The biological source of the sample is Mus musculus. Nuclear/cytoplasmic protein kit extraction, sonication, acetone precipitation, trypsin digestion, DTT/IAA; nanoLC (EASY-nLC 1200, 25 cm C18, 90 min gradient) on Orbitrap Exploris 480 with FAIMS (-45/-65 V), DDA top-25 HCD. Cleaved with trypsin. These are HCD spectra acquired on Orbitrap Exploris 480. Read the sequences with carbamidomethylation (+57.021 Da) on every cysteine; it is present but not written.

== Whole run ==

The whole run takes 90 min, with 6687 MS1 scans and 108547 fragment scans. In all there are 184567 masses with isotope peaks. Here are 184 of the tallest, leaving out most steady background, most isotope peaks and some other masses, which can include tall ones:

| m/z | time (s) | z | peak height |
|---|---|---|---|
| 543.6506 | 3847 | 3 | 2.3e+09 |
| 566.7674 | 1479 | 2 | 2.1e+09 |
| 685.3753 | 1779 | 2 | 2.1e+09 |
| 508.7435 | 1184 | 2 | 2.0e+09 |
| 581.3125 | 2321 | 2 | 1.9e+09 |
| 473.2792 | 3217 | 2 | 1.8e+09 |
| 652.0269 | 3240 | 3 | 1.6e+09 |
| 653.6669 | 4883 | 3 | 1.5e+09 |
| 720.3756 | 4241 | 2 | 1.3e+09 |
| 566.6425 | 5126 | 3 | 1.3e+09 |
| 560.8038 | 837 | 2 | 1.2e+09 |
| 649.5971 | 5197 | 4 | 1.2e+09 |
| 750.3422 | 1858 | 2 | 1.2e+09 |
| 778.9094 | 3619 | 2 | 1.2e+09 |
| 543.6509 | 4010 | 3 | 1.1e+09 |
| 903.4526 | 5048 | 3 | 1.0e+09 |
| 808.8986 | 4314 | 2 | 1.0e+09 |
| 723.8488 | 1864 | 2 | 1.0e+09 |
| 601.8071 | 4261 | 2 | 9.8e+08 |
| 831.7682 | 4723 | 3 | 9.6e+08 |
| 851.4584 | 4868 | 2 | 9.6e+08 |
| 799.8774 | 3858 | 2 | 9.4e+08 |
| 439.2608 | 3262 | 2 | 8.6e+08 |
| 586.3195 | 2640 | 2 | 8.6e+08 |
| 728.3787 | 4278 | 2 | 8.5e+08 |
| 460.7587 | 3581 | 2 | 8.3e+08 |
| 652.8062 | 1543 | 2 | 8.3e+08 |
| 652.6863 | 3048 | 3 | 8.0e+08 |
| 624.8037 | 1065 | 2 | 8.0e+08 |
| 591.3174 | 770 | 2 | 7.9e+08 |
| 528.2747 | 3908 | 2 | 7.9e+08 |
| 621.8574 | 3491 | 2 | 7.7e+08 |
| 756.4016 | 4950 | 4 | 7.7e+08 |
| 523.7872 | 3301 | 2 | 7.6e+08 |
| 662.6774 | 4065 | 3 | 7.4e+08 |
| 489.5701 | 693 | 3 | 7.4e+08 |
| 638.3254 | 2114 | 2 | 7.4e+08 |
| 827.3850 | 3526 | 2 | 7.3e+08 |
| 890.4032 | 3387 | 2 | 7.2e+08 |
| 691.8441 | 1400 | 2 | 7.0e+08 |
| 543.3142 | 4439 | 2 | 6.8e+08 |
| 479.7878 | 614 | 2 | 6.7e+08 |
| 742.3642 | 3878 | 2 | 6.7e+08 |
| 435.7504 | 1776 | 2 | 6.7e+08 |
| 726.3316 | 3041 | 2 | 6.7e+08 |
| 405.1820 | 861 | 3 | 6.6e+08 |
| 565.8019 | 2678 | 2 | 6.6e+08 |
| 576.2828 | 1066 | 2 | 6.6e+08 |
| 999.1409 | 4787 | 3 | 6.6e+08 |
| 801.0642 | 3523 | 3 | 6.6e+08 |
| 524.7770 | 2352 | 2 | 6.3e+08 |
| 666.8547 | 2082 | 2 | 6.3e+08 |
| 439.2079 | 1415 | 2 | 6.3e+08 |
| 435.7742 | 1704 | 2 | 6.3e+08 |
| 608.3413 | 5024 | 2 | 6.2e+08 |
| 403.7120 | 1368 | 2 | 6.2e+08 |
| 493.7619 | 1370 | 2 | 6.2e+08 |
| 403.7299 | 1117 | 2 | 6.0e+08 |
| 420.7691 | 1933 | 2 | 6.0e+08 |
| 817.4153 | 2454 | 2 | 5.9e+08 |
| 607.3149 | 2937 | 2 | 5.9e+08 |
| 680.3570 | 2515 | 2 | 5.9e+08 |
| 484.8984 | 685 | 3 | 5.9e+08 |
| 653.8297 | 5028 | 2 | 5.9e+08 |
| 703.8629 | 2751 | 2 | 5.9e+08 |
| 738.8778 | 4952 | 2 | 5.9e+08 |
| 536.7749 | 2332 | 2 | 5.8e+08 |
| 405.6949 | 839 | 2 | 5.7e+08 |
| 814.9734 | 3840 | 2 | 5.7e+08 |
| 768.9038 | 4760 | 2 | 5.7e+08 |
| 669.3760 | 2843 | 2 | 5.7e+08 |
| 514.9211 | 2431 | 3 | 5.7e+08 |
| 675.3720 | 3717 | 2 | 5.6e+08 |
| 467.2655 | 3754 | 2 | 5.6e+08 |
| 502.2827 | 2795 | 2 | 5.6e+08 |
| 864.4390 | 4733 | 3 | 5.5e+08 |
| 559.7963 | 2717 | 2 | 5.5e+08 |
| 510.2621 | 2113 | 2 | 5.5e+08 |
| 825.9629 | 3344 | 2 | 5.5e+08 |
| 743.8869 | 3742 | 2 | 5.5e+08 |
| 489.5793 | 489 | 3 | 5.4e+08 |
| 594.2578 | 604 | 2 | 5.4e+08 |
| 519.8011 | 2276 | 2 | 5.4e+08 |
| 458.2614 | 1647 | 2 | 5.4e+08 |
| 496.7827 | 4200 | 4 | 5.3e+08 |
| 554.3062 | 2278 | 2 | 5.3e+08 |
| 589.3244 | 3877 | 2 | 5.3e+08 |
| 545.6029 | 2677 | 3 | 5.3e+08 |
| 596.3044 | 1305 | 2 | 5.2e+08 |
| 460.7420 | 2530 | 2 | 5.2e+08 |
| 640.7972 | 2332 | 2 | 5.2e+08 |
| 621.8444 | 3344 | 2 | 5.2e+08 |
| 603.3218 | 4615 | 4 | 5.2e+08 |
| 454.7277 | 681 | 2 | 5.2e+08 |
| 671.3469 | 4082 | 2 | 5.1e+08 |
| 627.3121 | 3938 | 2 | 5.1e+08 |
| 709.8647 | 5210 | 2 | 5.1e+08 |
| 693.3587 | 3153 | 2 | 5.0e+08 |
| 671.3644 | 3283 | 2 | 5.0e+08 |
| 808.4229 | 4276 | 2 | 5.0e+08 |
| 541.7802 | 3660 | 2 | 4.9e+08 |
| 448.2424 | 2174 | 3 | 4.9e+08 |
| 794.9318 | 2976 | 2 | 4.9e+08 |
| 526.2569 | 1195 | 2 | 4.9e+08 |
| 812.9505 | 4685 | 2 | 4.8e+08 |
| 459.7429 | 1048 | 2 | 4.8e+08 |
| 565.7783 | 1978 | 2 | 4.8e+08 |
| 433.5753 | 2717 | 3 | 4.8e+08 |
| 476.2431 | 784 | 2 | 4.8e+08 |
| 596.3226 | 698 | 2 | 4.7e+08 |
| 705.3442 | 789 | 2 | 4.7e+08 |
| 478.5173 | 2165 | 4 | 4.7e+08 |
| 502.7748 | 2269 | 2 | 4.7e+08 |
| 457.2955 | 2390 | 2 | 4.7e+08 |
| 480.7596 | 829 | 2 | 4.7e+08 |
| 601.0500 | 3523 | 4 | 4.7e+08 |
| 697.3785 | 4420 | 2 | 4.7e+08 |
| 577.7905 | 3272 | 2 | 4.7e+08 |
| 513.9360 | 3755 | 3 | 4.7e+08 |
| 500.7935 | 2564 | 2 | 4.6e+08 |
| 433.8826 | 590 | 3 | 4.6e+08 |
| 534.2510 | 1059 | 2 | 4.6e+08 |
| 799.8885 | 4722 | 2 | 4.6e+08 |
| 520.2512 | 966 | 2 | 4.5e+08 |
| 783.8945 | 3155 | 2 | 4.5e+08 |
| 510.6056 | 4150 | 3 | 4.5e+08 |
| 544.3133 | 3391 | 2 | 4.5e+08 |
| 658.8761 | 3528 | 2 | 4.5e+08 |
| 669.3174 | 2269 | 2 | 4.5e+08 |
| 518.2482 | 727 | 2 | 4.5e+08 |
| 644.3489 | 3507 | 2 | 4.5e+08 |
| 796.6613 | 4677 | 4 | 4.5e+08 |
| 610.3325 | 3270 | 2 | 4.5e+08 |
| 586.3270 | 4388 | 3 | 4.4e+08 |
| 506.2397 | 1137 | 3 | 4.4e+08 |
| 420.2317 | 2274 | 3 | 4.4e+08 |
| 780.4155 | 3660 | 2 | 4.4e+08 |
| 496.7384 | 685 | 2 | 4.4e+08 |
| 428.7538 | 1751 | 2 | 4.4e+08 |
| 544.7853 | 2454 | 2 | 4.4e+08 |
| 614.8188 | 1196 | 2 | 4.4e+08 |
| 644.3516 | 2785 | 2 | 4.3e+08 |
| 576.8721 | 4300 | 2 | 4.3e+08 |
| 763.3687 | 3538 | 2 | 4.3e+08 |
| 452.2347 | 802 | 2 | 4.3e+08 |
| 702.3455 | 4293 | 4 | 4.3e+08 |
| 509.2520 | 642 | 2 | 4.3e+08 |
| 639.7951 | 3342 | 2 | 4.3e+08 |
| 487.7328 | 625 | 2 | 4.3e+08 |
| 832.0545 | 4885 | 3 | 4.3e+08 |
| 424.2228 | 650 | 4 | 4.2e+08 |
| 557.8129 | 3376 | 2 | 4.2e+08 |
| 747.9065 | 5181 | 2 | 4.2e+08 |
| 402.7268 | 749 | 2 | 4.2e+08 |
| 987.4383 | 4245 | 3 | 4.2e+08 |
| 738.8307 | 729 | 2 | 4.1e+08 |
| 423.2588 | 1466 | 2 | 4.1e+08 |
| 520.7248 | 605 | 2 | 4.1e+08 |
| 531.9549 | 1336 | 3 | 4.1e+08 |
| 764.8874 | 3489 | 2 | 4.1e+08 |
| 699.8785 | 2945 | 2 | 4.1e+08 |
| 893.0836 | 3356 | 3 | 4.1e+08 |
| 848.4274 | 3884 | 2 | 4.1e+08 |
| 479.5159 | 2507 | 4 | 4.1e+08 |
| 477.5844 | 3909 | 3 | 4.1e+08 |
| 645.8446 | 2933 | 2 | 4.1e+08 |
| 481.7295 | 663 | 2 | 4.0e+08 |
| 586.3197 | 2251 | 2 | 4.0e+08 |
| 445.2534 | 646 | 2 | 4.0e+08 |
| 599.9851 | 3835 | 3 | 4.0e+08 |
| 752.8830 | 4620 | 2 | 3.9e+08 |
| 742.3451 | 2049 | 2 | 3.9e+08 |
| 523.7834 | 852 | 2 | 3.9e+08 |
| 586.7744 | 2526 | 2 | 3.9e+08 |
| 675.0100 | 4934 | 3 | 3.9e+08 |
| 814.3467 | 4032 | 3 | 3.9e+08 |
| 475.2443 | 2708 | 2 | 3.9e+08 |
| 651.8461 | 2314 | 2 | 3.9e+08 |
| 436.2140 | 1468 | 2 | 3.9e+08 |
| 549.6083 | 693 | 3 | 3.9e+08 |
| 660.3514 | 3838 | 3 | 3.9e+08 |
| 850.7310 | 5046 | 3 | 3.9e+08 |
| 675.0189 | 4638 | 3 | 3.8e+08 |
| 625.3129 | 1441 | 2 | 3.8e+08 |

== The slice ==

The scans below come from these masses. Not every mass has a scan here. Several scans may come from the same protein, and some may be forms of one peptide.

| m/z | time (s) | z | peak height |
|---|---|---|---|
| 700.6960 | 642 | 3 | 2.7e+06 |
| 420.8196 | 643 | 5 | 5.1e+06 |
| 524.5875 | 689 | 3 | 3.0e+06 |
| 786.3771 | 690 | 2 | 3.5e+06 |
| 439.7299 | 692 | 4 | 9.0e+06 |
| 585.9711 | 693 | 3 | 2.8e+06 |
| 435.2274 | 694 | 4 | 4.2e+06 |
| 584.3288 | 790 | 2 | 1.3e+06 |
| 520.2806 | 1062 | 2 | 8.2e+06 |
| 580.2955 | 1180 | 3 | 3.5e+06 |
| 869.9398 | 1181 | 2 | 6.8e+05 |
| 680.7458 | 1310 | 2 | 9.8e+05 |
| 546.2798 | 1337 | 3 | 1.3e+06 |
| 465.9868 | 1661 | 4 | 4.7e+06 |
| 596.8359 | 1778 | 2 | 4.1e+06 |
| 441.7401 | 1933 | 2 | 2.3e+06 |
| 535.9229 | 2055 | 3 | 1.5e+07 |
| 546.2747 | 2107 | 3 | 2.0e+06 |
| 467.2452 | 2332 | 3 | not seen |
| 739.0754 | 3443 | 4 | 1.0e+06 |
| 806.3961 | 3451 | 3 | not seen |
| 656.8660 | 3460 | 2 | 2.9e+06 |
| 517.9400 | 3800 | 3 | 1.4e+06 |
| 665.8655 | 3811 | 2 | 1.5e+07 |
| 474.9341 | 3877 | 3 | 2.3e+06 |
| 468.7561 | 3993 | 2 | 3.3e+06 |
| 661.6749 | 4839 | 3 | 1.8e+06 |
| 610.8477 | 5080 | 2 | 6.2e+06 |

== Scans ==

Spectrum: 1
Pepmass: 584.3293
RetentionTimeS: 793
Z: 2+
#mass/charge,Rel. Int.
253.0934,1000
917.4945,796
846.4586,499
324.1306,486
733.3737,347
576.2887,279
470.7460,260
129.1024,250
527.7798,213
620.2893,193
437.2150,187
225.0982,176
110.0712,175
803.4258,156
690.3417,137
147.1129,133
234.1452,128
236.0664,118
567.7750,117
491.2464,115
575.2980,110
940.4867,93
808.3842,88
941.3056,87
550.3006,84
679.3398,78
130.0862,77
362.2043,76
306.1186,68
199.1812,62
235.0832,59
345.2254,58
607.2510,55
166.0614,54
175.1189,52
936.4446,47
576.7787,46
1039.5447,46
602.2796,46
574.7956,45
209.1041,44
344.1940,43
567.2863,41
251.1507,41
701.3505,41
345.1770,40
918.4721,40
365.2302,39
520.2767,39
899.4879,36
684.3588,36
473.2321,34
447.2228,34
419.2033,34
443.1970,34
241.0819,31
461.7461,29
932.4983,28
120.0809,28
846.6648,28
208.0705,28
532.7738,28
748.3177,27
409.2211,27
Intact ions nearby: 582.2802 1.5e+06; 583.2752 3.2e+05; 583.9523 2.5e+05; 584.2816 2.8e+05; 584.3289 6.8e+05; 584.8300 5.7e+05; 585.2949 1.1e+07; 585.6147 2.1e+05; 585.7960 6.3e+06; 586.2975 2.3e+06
Fragment matches:
110.0712  imm. H
175.1189  y1
345.2254  y3
365.2302  b3
461.7461  y8-H2O 2+
470.7460  y8 2+
520.2767  y9 2+
690.3417  y6
803.4258  y7
940.4867  y8
1039.5447  y9
Possible identities:
- KVHLTEN[Deamidated]GLR (confidence 85%)

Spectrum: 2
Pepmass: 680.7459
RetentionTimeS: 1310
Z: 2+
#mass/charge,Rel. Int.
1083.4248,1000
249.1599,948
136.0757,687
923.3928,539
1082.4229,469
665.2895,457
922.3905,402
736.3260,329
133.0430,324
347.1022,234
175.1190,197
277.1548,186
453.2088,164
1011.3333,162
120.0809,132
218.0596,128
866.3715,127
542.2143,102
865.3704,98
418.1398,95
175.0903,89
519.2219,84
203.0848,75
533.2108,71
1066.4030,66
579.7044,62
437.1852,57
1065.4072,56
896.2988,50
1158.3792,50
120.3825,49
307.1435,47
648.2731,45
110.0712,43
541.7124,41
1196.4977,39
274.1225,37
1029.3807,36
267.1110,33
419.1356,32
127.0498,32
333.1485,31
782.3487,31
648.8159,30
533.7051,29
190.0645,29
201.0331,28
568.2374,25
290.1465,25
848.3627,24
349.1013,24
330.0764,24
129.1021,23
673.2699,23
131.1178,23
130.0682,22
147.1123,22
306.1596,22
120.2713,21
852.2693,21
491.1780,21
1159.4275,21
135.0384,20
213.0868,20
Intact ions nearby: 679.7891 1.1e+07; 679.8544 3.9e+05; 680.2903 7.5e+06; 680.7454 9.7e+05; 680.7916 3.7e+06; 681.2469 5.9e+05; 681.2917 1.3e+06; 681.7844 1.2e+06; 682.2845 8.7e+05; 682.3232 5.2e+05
Fragment matches:
120.0809  imm. F
129.1021  y1-H2O
133.0430  imm. C(cam)
147.1123  y1
175.0903  a2
203.0848  b2
307.1435  y2
519.2219  y4
579.7044  y9 2+
896.2988  y7
1011.3333  y8
Possible identities:
- MAFN[Deamidated]GCCPDCK (confidence 75%)

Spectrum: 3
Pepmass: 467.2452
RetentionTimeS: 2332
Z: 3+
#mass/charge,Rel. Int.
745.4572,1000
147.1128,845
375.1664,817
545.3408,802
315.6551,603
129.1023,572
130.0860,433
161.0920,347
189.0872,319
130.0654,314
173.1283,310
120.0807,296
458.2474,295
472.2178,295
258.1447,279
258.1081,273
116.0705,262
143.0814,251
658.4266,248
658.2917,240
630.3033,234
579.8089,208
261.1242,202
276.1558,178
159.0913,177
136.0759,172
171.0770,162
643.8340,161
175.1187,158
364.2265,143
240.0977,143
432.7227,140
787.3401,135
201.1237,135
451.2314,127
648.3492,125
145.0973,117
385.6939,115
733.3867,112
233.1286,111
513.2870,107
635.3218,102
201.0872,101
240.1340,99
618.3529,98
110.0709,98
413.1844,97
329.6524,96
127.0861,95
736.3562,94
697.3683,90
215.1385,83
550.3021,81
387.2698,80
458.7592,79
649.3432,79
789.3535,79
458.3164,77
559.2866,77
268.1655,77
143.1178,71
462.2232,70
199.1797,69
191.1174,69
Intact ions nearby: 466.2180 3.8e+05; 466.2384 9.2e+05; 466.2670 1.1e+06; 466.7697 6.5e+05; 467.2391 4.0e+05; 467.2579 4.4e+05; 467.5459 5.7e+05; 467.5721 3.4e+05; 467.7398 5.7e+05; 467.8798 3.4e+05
Fragment matches:
110.0709  imm. H
129.1023  y1-H2O
130.0860  y1-NH3
147.1128  y1
215.1385  b2
258.1447  y2-H2O
276.1558  y2
375.1664  b3
513.2870  y9 2+
635.3218  y11-NH3 2+
643.8340  y11 2+
Possible identities:
- ITCHSALLDLEK (confidence 90%)

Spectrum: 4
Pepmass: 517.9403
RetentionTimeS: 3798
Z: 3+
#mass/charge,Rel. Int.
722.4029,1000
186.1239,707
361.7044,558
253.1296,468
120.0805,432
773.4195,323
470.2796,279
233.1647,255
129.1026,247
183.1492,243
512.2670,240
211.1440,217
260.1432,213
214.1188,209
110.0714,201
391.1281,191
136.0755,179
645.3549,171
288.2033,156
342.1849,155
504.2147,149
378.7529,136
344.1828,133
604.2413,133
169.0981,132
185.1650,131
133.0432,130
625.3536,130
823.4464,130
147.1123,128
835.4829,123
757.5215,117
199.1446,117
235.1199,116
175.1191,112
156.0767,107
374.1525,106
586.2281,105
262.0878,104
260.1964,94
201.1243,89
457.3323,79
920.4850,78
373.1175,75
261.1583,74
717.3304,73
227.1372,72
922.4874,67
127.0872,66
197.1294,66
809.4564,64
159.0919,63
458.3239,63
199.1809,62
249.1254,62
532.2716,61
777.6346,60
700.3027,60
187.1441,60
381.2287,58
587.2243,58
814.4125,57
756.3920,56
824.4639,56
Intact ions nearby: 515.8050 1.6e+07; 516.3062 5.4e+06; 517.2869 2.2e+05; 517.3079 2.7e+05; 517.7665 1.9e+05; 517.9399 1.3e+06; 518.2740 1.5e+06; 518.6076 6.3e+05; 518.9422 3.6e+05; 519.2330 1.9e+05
Fragment matches:
110.0714  imm. H
133.0432  imm. C(cam)
156.0767  y1
183.1492  internal LP-CO
186.1239  a2
211.1440  internal LP
214.1188  b2
235.1199  y2-H2O
253.1296  y2
260.1432  internal MK
262.0878  internal CT
342.1849  internal PIM
344.1828  internal TEL
361.7044  y6 2+
373.1175  internal CTE-H2O
374.1525  b3
381.2287  y3
391.1281  internal CTE
470.2796  internal PIMK
504.2147  internal CTEL
512.2670  y4
586.2281  b5-H2O
587.2243  b5-NH3
604.2413  b5
625.3536  y5
700.3027  b6-NH3
717.3304  b6
722.4029  y6
835.4829  y7
Possible identities:
- NVCTELLPIMKPH (confidence 99%)

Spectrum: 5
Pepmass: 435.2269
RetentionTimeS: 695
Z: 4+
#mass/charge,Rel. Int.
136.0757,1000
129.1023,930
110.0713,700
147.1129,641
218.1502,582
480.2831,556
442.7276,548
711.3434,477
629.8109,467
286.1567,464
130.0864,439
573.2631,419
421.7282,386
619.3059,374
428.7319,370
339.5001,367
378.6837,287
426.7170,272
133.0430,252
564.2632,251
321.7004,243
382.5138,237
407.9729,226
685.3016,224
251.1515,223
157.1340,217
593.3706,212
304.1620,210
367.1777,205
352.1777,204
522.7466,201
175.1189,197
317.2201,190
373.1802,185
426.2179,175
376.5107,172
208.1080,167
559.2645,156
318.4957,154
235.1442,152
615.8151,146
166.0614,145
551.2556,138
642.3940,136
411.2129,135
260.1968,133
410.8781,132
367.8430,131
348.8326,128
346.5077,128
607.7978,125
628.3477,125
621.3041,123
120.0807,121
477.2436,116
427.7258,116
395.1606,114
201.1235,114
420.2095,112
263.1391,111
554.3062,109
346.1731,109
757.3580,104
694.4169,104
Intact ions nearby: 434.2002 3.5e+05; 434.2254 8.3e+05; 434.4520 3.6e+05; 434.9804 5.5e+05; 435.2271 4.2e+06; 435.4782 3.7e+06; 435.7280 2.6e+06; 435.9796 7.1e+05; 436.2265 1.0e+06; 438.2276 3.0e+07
Fragment matches:
110.0713  imm. H
129.1023  y1-H2O
130.0864  y1-NH3
133.0430  imm. C(cam)
136.0757  imm. Y
147.1129  y1
201.1235  y2-NH3
208.1080  b2-H2O
218.1502  y2
235.1442  internal YV-CO
263.1391  internal YV
317.2201  y3
348.8326  b9 3+
382.5138  b10 3+
420.2095  b11 3+
427.7258  y7 2+
442.7276  b8 2+
480.2831  y4
522.7466  b9 2+
564.2632  b10-H2O 2+
573.2631  b10 2+
593.3706  y5
621.3041  b11-NH3 2+
629.8109  b11 2+
694.4169  y6
711.3434  b12 2+
Possible identities:
- QPAQRPS[Dehydrated]HCTIYVAK (confidence 80%)

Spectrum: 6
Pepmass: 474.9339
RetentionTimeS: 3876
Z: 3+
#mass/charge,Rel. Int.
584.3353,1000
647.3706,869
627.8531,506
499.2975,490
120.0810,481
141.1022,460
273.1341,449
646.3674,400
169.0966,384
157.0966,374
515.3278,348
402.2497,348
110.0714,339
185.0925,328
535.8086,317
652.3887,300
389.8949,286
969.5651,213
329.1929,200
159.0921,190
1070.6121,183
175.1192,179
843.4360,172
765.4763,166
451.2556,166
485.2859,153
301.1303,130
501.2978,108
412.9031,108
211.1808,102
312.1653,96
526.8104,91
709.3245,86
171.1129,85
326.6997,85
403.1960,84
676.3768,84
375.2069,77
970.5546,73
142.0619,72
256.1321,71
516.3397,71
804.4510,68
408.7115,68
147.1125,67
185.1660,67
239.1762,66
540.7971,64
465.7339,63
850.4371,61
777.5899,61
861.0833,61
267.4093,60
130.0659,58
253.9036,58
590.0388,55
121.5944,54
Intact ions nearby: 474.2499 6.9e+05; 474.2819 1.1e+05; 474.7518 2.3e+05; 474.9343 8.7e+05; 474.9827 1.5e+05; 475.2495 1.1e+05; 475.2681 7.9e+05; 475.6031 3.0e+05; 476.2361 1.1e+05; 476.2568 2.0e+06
Fragment matches:
110.0714  imm. H
120.0810  imm. F
141.1022  a2
157.0966  internal PS-CO
169.0966  b2
171.1129  internal LG
175.1192  y1
185.0925  internal PS
256.1321  b3
326.6997  y6 2+
389.8949  y11 3+
402.2497  y4
403.1960  internal PTGF
451.2556  y13 3+
485.2859  y9 2+
515.3278  y5
526.8104  y10-H2O 2+
535.8086  y10 2+
584.3353  y11 2+
627.8531  y12 2+
652.3887  y6
676.3768  y13 2+
765.4763  y7
969.5651  y9
1070.6121  y10
Possible identities:
- APSPTGFLHLGGLR (confidence 99%)

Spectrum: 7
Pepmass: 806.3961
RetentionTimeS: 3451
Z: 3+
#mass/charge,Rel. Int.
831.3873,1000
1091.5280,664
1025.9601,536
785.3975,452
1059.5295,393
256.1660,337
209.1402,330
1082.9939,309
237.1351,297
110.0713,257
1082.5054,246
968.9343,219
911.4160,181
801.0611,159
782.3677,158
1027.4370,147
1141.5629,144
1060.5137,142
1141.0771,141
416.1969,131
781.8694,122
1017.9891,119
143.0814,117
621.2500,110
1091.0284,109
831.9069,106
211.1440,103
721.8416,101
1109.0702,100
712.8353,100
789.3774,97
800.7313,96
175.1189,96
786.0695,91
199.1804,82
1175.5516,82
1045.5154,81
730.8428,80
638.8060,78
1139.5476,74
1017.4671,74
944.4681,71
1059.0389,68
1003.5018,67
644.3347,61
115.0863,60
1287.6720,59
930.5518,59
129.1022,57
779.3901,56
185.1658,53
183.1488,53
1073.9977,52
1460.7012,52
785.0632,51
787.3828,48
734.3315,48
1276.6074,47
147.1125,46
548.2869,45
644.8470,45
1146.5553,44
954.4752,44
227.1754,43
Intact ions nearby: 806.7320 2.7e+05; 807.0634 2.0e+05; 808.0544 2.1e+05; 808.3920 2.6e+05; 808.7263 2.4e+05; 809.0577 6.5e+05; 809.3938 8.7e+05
Fragment matches: no ion series assigned
Possible identities: none found

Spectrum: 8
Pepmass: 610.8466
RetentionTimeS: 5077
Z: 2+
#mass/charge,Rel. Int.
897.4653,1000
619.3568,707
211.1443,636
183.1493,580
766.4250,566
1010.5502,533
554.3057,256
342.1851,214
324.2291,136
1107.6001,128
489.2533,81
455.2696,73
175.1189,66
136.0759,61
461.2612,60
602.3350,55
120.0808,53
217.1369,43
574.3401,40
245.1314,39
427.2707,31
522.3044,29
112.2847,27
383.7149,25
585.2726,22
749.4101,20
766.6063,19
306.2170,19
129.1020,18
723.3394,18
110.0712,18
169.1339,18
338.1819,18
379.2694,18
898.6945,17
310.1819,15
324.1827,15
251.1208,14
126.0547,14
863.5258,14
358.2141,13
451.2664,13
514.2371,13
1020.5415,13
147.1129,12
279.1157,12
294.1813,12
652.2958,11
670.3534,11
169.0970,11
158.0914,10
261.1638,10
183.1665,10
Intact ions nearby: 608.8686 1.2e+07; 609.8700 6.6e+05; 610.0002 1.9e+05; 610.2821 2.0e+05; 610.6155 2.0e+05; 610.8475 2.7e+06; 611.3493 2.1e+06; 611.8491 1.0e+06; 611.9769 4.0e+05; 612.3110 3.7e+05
Fragment matches:
120.0808  imm. F
136.0759  imm. Y
158.0914  y1-NH3
169.0970  internal PA
175.1189  y1
183.1493  a2
211.1443  b2
217.1369  internal IM-CO
245.1314  internal IM
251.1208  internal MF-CO
279.1157  internal MF
306.2170  b3-H2O
310.1819  y5 2+
324.2291  b3
338.1819  y2
342.1851  internal PIM
383.7149  y6 2+
427.2707  a4
451.2664  y3
455.2696  b4
489.2533  internal PIMF
522.3044  y4
554.3057  y9 2+
574.3401  a5
602.3350  b5
619.3568  y5
766.4250  y6
897.4653  y7
1010.5502  y8
1107.6001  y9
Possible identities:
- LPIMFPALYR (confidence 99%)

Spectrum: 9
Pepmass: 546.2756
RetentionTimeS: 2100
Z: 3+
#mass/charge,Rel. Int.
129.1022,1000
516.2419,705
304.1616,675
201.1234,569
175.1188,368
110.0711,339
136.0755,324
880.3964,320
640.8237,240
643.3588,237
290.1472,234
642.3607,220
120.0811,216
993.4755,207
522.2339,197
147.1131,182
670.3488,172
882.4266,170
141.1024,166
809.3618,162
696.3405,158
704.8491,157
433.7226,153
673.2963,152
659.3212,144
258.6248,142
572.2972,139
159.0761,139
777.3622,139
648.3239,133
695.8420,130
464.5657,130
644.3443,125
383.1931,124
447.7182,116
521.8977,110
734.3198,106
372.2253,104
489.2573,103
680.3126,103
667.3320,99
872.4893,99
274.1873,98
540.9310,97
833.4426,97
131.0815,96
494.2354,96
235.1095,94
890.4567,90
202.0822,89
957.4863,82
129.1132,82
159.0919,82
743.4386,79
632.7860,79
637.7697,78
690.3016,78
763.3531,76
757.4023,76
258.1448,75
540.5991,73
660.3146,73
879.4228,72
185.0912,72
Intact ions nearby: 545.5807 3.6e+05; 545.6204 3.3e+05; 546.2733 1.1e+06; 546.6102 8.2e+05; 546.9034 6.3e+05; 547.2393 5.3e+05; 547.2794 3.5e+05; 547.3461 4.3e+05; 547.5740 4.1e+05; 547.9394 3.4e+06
Fragment matches:
110.0711  imm. H
129.1132  imm. R
159.0919  imm. W
175.1188  y1
201.1234  a2
258.6248  y4 2+
304.1616  y2
494.2354  b4
516.2419  y4
540.5991  precursor-NH3 3+
540.9310  precursor-NH3 3+ isotope
572.2972  y9 2+
640.8237  y10 2+
644.3443  y5
667.3320  b11 2+
680.3126  b5
695.8420  y11-H2O 2+
696.3405  y11-NH3 2+
704.8491  y11 2+
809.3618  b6
880.3964  b7
957.4863  y8
993.4755  b8
Possible identities:
- DIQHWEALKPDER (confidence 99%)

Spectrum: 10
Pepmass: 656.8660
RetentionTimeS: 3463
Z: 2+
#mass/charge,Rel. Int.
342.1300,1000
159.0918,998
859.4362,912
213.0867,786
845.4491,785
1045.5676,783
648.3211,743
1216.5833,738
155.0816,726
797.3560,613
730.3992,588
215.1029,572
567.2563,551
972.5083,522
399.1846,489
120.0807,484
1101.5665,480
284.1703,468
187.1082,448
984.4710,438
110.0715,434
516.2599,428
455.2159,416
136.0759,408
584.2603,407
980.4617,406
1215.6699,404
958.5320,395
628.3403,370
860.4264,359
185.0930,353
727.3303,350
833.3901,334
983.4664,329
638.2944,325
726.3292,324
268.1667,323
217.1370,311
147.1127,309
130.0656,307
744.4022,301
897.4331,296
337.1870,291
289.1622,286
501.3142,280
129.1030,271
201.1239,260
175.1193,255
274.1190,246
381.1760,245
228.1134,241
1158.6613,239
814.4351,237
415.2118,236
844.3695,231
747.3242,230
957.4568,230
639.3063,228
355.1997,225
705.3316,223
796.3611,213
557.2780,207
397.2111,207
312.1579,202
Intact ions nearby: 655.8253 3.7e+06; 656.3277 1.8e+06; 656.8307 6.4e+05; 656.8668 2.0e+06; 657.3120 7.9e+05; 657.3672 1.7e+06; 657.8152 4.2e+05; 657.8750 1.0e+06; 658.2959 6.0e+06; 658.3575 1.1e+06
Fragment matches:
155.0816  b2
175.1193  y1
268.1667  b3
289.1622  y2
337.1870  b4-H2O
355.1997  b4
501.3142  y4
744.4022  y6
845.4491  y7
958.5320  y8
1045.5676  y9
1158.6613  y10
1215.6699  y11
Possible identities:
- PGLSLTQDVLNR (confidence 99%)

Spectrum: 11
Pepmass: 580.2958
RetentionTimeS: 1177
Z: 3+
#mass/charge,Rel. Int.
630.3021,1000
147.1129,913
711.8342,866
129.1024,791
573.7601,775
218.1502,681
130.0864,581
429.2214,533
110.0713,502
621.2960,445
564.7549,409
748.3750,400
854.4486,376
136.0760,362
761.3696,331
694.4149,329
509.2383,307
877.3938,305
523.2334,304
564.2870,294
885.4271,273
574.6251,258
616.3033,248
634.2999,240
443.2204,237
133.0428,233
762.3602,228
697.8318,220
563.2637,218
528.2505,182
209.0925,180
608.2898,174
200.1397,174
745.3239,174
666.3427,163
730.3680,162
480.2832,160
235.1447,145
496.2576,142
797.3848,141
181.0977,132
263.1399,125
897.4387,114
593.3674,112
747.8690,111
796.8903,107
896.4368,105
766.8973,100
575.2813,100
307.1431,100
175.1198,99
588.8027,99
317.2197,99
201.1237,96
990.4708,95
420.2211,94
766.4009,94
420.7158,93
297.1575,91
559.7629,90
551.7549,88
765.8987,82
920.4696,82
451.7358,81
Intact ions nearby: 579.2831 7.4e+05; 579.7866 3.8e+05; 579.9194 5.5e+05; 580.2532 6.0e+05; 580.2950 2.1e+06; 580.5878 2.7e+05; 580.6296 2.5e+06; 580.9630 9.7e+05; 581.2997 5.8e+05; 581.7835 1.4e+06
Fragment matches:
110.0713  imm. H
129.1024  y1-H2O
130.0864  y1-NH3
133.0428  imm. C(cam)
136.0760  imm. Y
147.1129  y1
181.0977  a2
200.1397  y2-H2O
201.1237  y2-NH3
209.0925  b2
218.1502  y2
235.1447  internal YV-CO
263.1399  internal YV
297.1575  internal PAQ
317.2197  y3
443.2204  b8 2+
480.2832  y4
496.2576  y8 2+
523.2334  b9 2+
564.2870  b5
564.7549  b10-H2O 2+
573.7601  b10 2+
574.6251  precursor-NH3 3+
593.3674  y5
621.2960  b11-H2O 2+
630.3021  b11 2+
666.3427  y11 2+
694.4149  y6
711.8342  b12 2+
748.3750  b7
761.3696  b13 2+
765.8987  y13 2+
766.4009  y13 2+ isotope
766.8973  y13 2+ 2nd isotope
796.8903  b14 2+
797.3848  b14 2+ isotope
854.4486  y7
885.4271  b8
Possible identities:
- [Gln->pyro-Glu]-QPAQRPSHCTIYVAK (confidence 99%)

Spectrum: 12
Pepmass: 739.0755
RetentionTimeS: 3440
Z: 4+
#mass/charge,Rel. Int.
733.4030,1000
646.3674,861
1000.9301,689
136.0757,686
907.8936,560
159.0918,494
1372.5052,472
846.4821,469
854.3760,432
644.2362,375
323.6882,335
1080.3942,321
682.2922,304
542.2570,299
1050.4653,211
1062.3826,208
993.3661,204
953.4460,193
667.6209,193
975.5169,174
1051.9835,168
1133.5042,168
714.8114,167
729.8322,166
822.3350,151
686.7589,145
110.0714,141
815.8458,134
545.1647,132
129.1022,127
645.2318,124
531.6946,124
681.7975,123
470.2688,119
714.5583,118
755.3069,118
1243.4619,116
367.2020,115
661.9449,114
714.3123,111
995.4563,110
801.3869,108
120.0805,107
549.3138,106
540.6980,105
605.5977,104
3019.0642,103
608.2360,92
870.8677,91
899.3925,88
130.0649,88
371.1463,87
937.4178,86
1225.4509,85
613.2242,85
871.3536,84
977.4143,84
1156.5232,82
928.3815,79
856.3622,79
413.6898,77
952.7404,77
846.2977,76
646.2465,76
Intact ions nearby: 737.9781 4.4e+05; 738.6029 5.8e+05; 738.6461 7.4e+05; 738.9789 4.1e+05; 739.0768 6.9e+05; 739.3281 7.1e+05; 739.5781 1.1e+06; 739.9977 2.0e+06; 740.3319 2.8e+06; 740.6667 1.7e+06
Fragment matches:
110.0714  imm. H
120.0805  imm. F
129.1022  y1-H2O
159.0918  imm. W
545.1647  internal CSHC
605.5977  y14 3+
644.2362  b6
667.6209  y15 3+
714.3123  y23 4+
714.5583  y23 4+ isotope
714.8114  y23 4+ 2nd isotope
854.3760  b8
870.8677  y13-NH3 2+
907.8936  y14 2+
953.4460  b9
1000.9301  y15 2+
1050.4653  y16 2+
Possible identities:
- VPGDDCPLVWGQCSHCFHMHCILK (confidence 60%)

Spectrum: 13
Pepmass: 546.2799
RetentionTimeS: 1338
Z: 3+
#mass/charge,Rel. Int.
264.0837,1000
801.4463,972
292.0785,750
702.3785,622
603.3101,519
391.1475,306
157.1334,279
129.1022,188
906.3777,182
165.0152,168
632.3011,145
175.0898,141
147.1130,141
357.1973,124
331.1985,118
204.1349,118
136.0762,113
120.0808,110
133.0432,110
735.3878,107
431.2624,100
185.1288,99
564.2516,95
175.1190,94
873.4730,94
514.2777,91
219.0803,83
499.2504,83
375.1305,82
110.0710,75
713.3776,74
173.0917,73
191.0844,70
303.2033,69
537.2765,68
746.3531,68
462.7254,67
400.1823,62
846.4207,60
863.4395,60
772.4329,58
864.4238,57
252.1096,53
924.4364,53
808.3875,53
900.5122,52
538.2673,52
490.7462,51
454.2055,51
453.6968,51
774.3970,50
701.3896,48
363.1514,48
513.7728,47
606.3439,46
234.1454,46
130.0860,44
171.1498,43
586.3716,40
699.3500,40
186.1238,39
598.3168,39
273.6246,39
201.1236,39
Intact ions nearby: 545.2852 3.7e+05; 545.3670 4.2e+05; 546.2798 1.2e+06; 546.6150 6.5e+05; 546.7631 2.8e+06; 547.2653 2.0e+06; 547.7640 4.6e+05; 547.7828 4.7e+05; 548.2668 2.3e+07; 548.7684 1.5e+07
Fragment matches:
110.0710  imm. H
129.1022  y1-H2O
130.0860  y1-NH3
147.1130  y1
234.1454  y2
331.1985  y3
357.1973  y7 2+
462.7254  b8 2+
598.3168  y6-H2O
713.3776  y7
924.4364  b8
Possible identities:
- SDLHIKDDPDGIPSK (confidence 80%)
- HNPQSPLQESSATLK (confidence 10%)

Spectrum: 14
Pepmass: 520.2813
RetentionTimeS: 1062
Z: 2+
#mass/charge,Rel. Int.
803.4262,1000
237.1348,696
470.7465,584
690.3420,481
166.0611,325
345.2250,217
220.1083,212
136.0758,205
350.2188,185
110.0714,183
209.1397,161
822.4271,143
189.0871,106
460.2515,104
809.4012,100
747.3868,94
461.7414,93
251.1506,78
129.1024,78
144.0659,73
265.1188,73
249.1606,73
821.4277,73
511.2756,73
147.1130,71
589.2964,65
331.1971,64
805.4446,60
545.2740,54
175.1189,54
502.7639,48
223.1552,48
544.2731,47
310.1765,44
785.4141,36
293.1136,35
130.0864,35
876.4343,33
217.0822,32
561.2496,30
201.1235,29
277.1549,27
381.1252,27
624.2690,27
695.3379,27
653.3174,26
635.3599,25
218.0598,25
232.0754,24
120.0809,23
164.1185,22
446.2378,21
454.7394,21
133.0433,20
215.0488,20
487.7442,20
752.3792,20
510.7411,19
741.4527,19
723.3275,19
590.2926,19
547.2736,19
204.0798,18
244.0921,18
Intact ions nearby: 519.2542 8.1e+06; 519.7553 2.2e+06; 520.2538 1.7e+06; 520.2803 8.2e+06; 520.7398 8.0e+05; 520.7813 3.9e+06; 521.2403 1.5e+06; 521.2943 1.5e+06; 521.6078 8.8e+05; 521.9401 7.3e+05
Against scan 1, the neutral mass is about 128.10 Da lighter. Recurring here: scan 1's y1, y3, y6, y7 and y8 2+. Shifted by that mass: scan 1's b3 to 237.1348 (b2 here).
Fragment matches:
110.0714  imm. H
175.1189  y1
209.1397  a2
223.1552  internal HL-CO
237.1348  b2
251.1506  internal HL
345.2250  y3
350.2188  b3
460.2515  y4
461.7414  y8-H2O 2+
470.7465  y8 2+
511.2756  precursor-H2O 2+
589.2964  y5
690.3420  y6
695.3379  b6
785.4141  y7-H2O
803.4262  y7
Possible identities:
- VHLTEN[Deamidated]GLR (confidence 99%)

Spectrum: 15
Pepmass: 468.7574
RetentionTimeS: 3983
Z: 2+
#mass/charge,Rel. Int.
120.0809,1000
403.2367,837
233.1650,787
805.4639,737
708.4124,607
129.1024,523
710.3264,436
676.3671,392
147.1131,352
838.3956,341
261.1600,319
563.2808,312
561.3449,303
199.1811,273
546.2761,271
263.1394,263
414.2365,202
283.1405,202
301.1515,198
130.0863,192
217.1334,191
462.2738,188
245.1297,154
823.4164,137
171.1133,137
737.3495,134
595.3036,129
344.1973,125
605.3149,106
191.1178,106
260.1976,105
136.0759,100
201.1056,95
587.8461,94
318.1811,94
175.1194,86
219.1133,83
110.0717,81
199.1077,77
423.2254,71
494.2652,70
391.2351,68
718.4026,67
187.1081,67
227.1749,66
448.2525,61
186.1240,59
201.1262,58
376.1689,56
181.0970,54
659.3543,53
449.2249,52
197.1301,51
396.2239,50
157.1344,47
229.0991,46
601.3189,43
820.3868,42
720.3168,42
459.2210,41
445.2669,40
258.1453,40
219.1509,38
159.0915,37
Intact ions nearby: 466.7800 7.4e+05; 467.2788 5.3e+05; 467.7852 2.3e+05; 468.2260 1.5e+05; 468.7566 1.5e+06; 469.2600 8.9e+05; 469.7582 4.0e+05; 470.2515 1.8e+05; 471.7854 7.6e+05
Fragment matches:
120.0809  imm. F
129.1024  y1-H2O
130.0863  y1-NH3
147.1131  y1
171.1133  internal VA
201.1056  a2
217.1334  internal PF-CO
229.0991  b2
245.1297  internal PF
260.1976  y2
318.1811  internal FVA
344.1973  internal PFV
376.1689  b3
391.2351  y3
403.2367  y7 2+
449.2249  internal FVAM
462.2738  y4
546.2761  b5
561.3449  y5
708.4124  y6
805.4639  y7
Possible identities:
- MPFVAMIK (confidence 99%)

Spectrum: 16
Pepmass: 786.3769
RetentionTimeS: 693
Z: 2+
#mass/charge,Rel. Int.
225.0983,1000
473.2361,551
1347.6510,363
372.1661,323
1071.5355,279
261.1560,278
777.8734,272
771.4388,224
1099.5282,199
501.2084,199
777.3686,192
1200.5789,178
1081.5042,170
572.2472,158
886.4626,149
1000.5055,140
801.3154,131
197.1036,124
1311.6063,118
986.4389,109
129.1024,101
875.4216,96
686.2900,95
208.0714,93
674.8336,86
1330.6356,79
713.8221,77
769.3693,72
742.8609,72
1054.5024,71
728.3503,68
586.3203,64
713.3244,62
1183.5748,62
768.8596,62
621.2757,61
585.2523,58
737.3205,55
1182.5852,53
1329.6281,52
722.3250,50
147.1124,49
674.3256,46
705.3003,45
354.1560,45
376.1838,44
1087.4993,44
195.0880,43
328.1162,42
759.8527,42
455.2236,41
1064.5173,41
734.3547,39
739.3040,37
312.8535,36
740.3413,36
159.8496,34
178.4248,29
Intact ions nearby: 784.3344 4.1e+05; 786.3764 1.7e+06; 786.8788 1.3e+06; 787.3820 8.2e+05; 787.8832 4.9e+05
Fragment matches:
129.1024  y1-H2O
147.1124  y1
197.1036  a2
225.0983  b2
261.1560  y2
354.1560  b3-H2O
372.1661  b3
376.1838  y3
455.2236  y4-H2O
473.2361  y4
501.2084  b4
572.2472  b5
586.3203  y5
674.3256  y12 2+
686.2900  b6
713.3244  b13 2+
713.8221  b13 2+ isotope
734.3547  y13-NH3 2+
742.8609  y13 2+
771.4388  y7
777.3686  precursor-H2O 2+
777.8734  precursor-NH3 2+
801.3154  b7
886.4626  y8
986.4389  b9
1000.5055  y9
1071.5355  y10
1081.5042  b10-H2O
1099.5282  b10
1182.5852  y11-H2O
1183.5748  y11-NH3
1200.5789  y11
1311.6063  b12
1329.6281  y12-H2O
1330.6356  y12-NH3
1347.6510  y12
Possible identities:
- SHFEANN[Deamidated]GKLPDNK (confidence 99%)

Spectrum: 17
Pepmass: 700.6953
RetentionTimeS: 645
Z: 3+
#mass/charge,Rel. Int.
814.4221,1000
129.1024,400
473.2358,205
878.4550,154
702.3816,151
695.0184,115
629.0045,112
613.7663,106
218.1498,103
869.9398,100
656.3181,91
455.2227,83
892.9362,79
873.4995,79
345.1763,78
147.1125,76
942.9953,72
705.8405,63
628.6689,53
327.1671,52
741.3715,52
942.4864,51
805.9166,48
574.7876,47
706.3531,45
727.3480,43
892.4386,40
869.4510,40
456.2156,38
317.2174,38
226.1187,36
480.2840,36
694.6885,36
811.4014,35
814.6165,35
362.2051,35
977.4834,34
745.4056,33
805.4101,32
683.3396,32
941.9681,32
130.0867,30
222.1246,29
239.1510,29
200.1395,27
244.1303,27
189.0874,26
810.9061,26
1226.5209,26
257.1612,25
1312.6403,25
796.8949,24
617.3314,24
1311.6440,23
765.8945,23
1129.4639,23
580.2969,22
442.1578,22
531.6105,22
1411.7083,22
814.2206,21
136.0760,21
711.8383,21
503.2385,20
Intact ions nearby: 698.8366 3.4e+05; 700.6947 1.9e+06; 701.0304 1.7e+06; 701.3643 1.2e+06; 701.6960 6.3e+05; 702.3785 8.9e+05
Compared with scan 11, the neutral mass is about 361.20 Da heavier. Recurring here: that scan's y1, y2, y3, y4 and y13 2+. Moved by the same mass, divided by the ion's charge: scan 11's b11 2+ to 810.9061 (b14 2+ here), b12 2+ to 892.4386 (b15 2+ here), b13 2+ to 941.9681 (b16 2+ here), b14 2+ to 977.4834 (b17 2+ here).
Fragment matches:
129.1024  y1-H2O
130.0867  y1-NH3
136.0760  imm. Y
147.1125  y1
189.0874  a2
200.1395  y2-H2O
218.1498  y2
226.1187  internal QP
244.1303  internal DK
257.1612  internal KQ
317.2174  y3
327.1671  b3-H2O
345.1763  b3
455.2227  b4-H2O
456.2156  b4-NH3
473.2358  b4
480.2840  y4
628.6689  y16 3+
629.0045  y16 3+ isotope
694.6885  precursor-H2O 3+
695.0184  precursor-NH3 3+
765.8945  y13 2+
805.4101  y14-H2O 2+
805.9166  y14-NH3 2+
810.9061  b14 2+
811.4014  b14 2+ isotope
814.4221  y14 2+
869.4510  y15-H2O 2+
869.9398  y15-NH3 2+
878.4550  y15 2+
892.4386  b15 2+
892.9362  b15 2+ isotope
941.9681  b16 2+
942.4864  y16 2+
942.9953  y16 2+ isotope
977.4834  b17 2+
Possible identities:
- TDKQPAQRPSHCTIYVAK (confidence 90%)

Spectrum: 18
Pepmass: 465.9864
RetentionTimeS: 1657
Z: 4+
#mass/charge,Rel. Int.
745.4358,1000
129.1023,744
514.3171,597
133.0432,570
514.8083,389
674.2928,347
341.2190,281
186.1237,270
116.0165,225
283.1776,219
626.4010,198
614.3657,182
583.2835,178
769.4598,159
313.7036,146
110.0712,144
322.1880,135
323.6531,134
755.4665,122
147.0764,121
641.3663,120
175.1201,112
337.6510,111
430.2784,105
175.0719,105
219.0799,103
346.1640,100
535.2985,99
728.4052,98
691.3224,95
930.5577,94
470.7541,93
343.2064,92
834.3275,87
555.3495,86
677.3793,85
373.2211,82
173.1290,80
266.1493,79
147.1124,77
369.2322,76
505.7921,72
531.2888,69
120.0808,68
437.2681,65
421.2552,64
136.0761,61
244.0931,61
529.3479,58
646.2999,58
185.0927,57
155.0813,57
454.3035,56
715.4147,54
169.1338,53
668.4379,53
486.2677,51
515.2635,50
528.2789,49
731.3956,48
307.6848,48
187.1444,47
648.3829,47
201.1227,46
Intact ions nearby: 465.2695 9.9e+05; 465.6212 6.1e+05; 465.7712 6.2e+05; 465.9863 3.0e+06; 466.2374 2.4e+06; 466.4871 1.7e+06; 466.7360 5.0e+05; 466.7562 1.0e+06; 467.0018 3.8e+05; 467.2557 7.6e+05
Fragment matches:
120.0808  b2-NH3 2+
133.0432  imm. C(cam)
175.1201  y1
283.1776  internal PGK
322.1880  y2
337.6510  b5 2+
343.2064  y9 3+
373.2211  y6 2+
421.2552  y3
437.2681  y7 2+
505.7921  y9-NH3 2+
535.2985  y4
646.2999  a5
648.3829  y5
674.2928  b5
728.4052  y6-NH3
745.4358  y6
834.3275  b6
930.5577  y8
Possible identities:
- VREECCPGKPLNVFR (confidence 99%)
Probable co-eluting peptide: SSSLTLPPK (2+, m/z 465.27): y1 147.1124, b2 175.0719, y3 341.2190, y4 454.3035, y5 555.3495, y6 668.4379, y7 755.4665

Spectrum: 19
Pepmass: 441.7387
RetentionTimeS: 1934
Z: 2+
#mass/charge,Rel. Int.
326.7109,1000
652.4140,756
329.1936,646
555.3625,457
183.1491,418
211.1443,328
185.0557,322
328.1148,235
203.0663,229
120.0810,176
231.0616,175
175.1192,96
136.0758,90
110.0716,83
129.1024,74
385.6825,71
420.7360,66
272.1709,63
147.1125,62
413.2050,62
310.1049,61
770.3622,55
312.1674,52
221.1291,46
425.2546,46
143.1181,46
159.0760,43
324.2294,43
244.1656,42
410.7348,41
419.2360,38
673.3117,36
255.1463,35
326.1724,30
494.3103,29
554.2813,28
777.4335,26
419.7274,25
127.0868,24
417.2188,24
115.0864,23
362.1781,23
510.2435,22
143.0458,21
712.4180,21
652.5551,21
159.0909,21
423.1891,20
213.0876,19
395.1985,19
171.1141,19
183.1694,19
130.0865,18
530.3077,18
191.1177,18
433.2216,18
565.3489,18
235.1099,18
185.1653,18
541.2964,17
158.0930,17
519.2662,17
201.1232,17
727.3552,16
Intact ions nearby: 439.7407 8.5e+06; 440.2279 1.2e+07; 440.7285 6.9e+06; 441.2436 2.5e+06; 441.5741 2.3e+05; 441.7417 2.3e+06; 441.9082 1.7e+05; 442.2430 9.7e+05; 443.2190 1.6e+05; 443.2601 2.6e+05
Fragment matches:
143.1181  internal LG-CO
158.0930  y1-NH3
171.1141  internal LG
175.1192  y1
183.1491  internal PL-CO
203.0663  a2
211.1443  internal PL
213.0876  internal DP
231.0616  b2
255.1463  y2-NH3
272.1709  y2
310.1049  b3-H2O
312.1674  y3-NH3
324.2294  internal PLL
326.1724  internal DPL
326.7109  y6 2+
328.1148  b3
329.1936  y3
423.1891  b4-H2O
425.2546  y4-NH3
433.2216  precursor-NH3 2+
554.2813  b5
555.3625  y5
652.4140  y6
Possible identities:
- DDPLLGPR (confidence 98%)

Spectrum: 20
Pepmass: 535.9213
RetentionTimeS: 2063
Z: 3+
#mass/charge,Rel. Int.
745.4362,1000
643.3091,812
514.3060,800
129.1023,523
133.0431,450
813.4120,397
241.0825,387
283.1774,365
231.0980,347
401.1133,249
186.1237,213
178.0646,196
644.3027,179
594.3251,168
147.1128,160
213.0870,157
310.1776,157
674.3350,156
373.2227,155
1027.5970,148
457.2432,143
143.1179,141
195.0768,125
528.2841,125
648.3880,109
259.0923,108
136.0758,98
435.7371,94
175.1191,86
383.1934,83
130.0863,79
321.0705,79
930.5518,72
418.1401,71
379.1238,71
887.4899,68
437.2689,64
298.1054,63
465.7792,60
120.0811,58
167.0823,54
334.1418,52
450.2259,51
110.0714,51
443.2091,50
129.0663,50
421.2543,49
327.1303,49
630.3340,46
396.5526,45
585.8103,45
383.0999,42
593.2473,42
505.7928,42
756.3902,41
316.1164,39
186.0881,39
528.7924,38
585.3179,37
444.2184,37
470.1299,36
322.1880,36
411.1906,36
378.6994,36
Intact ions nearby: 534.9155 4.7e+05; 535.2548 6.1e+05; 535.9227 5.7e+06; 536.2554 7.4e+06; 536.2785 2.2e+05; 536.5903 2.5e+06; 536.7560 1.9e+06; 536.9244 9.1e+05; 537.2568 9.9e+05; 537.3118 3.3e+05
Relative to scan 18, the neutral mass is about 255.17 Da lighter. Recurring here: scan 18's y1, y2, y3, y5, y6, y6 2+, y7 2+ and y8.
Fragment matches:
120.0811  imm. F
133.0431  imm. C(cam)
175.1191  y1
186.1237  internal GK
231.0980  a2
241.0825  b2-H2O
259.0923  b2
283.1774  internal PGK
321.0705  internal CC
322.1880  y2
373.2227  y6 2+
396.5526  y10 3+
401.1133  b3-H2O
421.2543  y3
437.2689  y7 2+
443.2091  internal CPGK
465.7792  y8 2+
505.7928  y9-NH3 2+
514.3060  y9 2+
585.8103  y10-NH3 2+
593.2473  b10 2+
594.3251  y10 2+
648.3880  y5
674.3350  y11 2+
745.4362  y6
930.5518  y8
1027.5970  y9
Possible identities:
- EECCPGKPLNVFR (confidence 99%)

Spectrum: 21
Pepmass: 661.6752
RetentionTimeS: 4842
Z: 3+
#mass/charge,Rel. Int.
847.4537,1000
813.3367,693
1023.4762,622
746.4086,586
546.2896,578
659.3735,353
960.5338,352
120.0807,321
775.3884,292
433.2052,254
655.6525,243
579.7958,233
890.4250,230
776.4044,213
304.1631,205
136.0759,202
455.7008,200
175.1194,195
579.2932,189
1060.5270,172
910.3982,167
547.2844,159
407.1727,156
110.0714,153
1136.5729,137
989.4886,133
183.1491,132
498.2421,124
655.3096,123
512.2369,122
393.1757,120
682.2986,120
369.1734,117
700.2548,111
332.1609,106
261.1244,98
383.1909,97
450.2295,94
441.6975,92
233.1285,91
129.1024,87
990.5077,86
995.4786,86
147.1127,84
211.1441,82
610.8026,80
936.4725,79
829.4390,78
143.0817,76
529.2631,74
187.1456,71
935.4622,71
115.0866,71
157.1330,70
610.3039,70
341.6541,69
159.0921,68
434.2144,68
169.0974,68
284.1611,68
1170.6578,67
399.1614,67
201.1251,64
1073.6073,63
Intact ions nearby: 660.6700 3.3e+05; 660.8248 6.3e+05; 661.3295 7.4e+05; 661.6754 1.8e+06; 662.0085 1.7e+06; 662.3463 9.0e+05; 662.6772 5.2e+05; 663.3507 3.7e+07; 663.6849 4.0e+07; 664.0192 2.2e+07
Fragment matches:
110.0714  imm. H
115.0866  internal AA-CO
143.0817  internal AA
157.1330  a2
175.1194  y1
183.1491  internal PL-CO
201.1251  internal SL
211.1441  internal PL
304.1631  y2
341.6541  b6 2+
407.1727  b7 2+
433.2052  y3
455.7008  b8 2+
512.2369  b9 2+
529.2631  y4-NH3
546.2896  y4
610.3039  b11-H2O 2+
610.8026  b11-H2O 2+ isotope
659.3735  y5
682.2986  b6
746.4086  y6
813.3367  b7
829.4390  y7-H2O
847.4537  y7
910.3982  b8
935.4622  y16 2+
960.5338  y8
995.4786  a9
1023.4762  b9
1073.6073  y9
1136.5729  b10
1170.6578  y10
Possible identities:
- IAAEHCMPLLTSLLEER (confidence 99%)

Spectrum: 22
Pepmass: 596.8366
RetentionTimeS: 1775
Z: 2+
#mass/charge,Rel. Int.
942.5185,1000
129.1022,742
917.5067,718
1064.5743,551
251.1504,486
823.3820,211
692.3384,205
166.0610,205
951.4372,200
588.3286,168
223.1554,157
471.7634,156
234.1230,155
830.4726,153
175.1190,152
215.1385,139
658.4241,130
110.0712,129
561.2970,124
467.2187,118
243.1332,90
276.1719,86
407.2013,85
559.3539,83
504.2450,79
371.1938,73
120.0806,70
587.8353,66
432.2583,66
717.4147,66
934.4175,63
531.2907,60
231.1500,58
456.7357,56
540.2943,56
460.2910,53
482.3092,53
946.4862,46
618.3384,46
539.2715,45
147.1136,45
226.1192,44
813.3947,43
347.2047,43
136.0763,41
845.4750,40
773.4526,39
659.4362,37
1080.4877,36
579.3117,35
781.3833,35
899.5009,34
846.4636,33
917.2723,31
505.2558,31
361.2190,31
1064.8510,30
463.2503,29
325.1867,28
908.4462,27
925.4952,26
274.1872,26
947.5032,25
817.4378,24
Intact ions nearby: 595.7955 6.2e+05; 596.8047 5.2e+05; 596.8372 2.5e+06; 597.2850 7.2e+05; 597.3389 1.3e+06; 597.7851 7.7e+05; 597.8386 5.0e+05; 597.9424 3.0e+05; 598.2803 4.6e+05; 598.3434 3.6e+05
Fragment matches:
120.0806  imm. F
175.1190  y1
276.1719  b2
347.2047  y3
460.2910  y4
559.3539  y5
587.8353  precursor-H2O 2+
588.3286  precursor-NH3 2+
658.4241  y6
773.4526  y7
830.4726  y8
846.4636  b8
899.5009  y9-H2O
917.5067  y9
1064.5743  y10
Possible identities:
- KFSGDVVLTAR (confidence 99%)
Probable co-eluting peptide: LEQMMEASVR (2+, m/z 597.29): b2 243.1332, y2 274.1872, y3 361.2190, b3 371.1938, y4 432.2583, y5 561.2970, y6 692.3384, y7 823.3820, y8 951.4372, y9 1080.4877

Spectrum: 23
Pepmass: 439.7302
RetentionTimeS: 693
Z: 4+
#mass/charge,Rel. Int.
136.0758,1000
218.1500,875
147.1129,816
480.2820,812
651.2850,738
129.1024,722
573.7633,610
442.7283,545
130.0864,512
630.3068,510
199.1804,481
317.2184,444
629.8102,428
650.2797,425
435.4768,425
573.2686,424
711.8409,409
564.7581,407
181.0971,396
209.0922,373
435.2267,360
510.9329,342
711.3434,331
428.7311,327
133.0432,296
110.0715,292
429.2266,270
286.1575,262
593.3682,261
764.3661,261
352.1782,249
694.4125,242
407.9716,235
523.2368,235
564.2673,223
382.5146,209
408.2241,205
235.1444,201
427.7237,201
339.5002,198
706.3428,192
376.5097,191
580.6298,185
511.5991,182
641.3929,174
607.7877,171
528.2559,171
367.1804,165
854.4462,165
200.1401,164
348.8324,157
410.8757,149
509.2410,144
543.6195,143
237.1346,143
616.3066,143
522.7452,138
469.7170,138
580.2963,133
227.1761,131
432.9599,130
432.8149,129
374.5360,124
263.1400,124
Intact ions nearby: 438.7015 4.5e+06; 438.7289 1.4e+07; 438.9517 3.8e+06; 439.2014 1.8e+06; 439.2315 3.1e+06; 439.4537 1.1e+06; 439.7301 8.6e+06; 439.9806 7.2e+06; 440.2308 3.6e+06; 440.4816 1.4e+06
Against scan 11, this peptide measures about 17.03 Da heavier. The peaks in common include that scan's y1, y2, y3, y4, y5, y6 and y7.
Fragment matches:
110.0715  imm. H
129.1024  y1-H2O
130.0864  y1-NH3
133.0432  imm. C(cam)
136.0758  imm. Y
147.1129  y1
200.1401  y2-H2O
209.0922  b2-NH3
218.1500  y2
235.1444  internal YV-CO
263.1400  internal YV
317.2184  y3
427.7237  y7 2+
435.2267  precursor-H2O 4+
435.4768  precursor-NH3 4+
442.7283  b8-H2O 2+
480.2820  y4
510.9329  y13 3+
522.7452  b9-H2O 2+
523.2368  b9-NH3 2+
573.2686  b10-H2O 2+
573.7633  b10-NH3 2+
593.3682  y5
629.8102  b11-H2O 2+
630.3068  b11-NH3 2+
694.4125  y6
711.3434  b12-H2O 2+
711.8409  b12-H2O 2+ isotope
854.4462  y7
Possible identities:
- QPAQRPSHCTIYVAK (confidence 99%)

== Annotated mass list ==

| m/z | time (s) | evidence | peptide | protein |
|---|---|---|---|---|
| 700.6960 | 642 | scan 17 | TDKQPAQRPSHCTIYVAK | Lars1 |
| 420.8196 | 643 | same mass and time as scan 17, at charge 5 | TDKQPAQRPSHCTIYVAK | Lars1 |
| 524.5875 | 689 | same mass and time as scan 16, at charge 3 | SHFEANN[Deamidated]GKLPDNK | Lars1 |
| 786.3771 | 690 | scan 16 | SHFEANN[Deamidated]GKLPDNK | Lars1 |
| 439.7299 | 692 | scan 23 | QPAQRPSHCTIYVAK | Lars1 |
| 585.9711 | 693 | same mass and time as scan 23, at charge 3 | QPAQRPSHCTIYVAK | Lars1 |
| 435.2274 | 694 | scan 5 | QPAQRPS[Dehydrated]HCTIYVAK (uncertain) | Lars1, if the peptide is right |
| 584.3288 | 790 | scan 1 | KVHLTEN[Deamidated]GLR | Lars1 |
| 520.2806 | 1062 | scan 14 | VHLTEN[Deamidated]GLR | Lars1 |
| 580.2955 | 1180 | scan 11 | [Gln->pyro-Glu]-QPAQRPSHCTIYVAK | Lars1 |
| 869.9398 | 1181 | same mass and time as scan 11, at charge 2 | [Gln->pyro-Glu]-QPAQRPSHCTIYVAK | Lars1 |
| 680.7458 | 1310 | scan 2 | MAFN[Deamidated]GCCPDCK (uncertain) | Anapc11, if the peptide is right |
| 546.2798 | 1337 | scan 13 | SDLHIKDDPDGIPSK (uncertain) | Zmiz1, if the peptide is right |
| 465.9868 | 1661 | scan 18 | VREECCPGKPLNVFR | Lars1 |
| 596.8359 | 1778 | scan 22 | KFSGDVVLTAR | Cbr3 |
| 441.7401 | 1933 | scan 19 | DDPLLGPR | Lars1 |
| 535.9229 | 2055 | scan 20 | EECCPGKPLNVFR | Lars1 |
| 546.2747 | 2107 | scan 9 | DIQHWEALKPDER | Rrm2 |
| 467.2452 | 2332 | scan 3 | ITCHSALLDLEK | Ears2 |
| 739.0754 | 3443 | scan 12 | VPGDDCPLVWGQCSHCFHMHCILK (uncertain) | Anapc11, if the peptide is right |
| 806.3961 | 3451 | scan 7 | unknown | - |
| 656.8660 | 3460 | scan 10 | PGLSLTQDVLNR | Ears2 |
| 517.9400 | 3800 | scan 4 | NVCTELLPIMKPH | Cbr3 |
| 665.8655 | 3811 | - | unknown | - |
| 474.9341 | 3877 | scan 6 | APSPTGFLHLGGLR | Ears2 |
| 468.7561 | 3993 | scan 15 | MPFVAMIK | Lars1 |
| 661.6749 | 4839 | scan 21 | IAAEHCMPLLTSLLEER | Xpo4 |
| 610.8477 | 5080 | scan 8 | LPIMFPALYR | Ppp2r5d |

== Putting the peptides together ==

- Scans 1, 11, 14, 15, 16, 17, 18, 19, 20 and 23: 9 peptides of Leucine--tRNA ligase, cytoplasmic (Lars1, Q8BMJ2). These scans cover residues 927-944, 959-972, 992-999, 1050-1064, 1121-1128 and 1157-1166 of its 1178 residues. Scan 5 may belong here too.
- Scans 3, 6 and 10: 3 peptides of Nondiscriminating glutamyl-tRNA synthetase EARS2, mitochondrial (Ears2, Q9CXJ1). These scans cover residues 42-55, 339-350 and 456-467 of its 523 residues.
- Scans 4 and 22: 2 peptides of Carbonyl reductase [NADPH] 3 (Cbr3, Q8K354). These scans cover residues 28-38 and 120-132 of its 277 residues.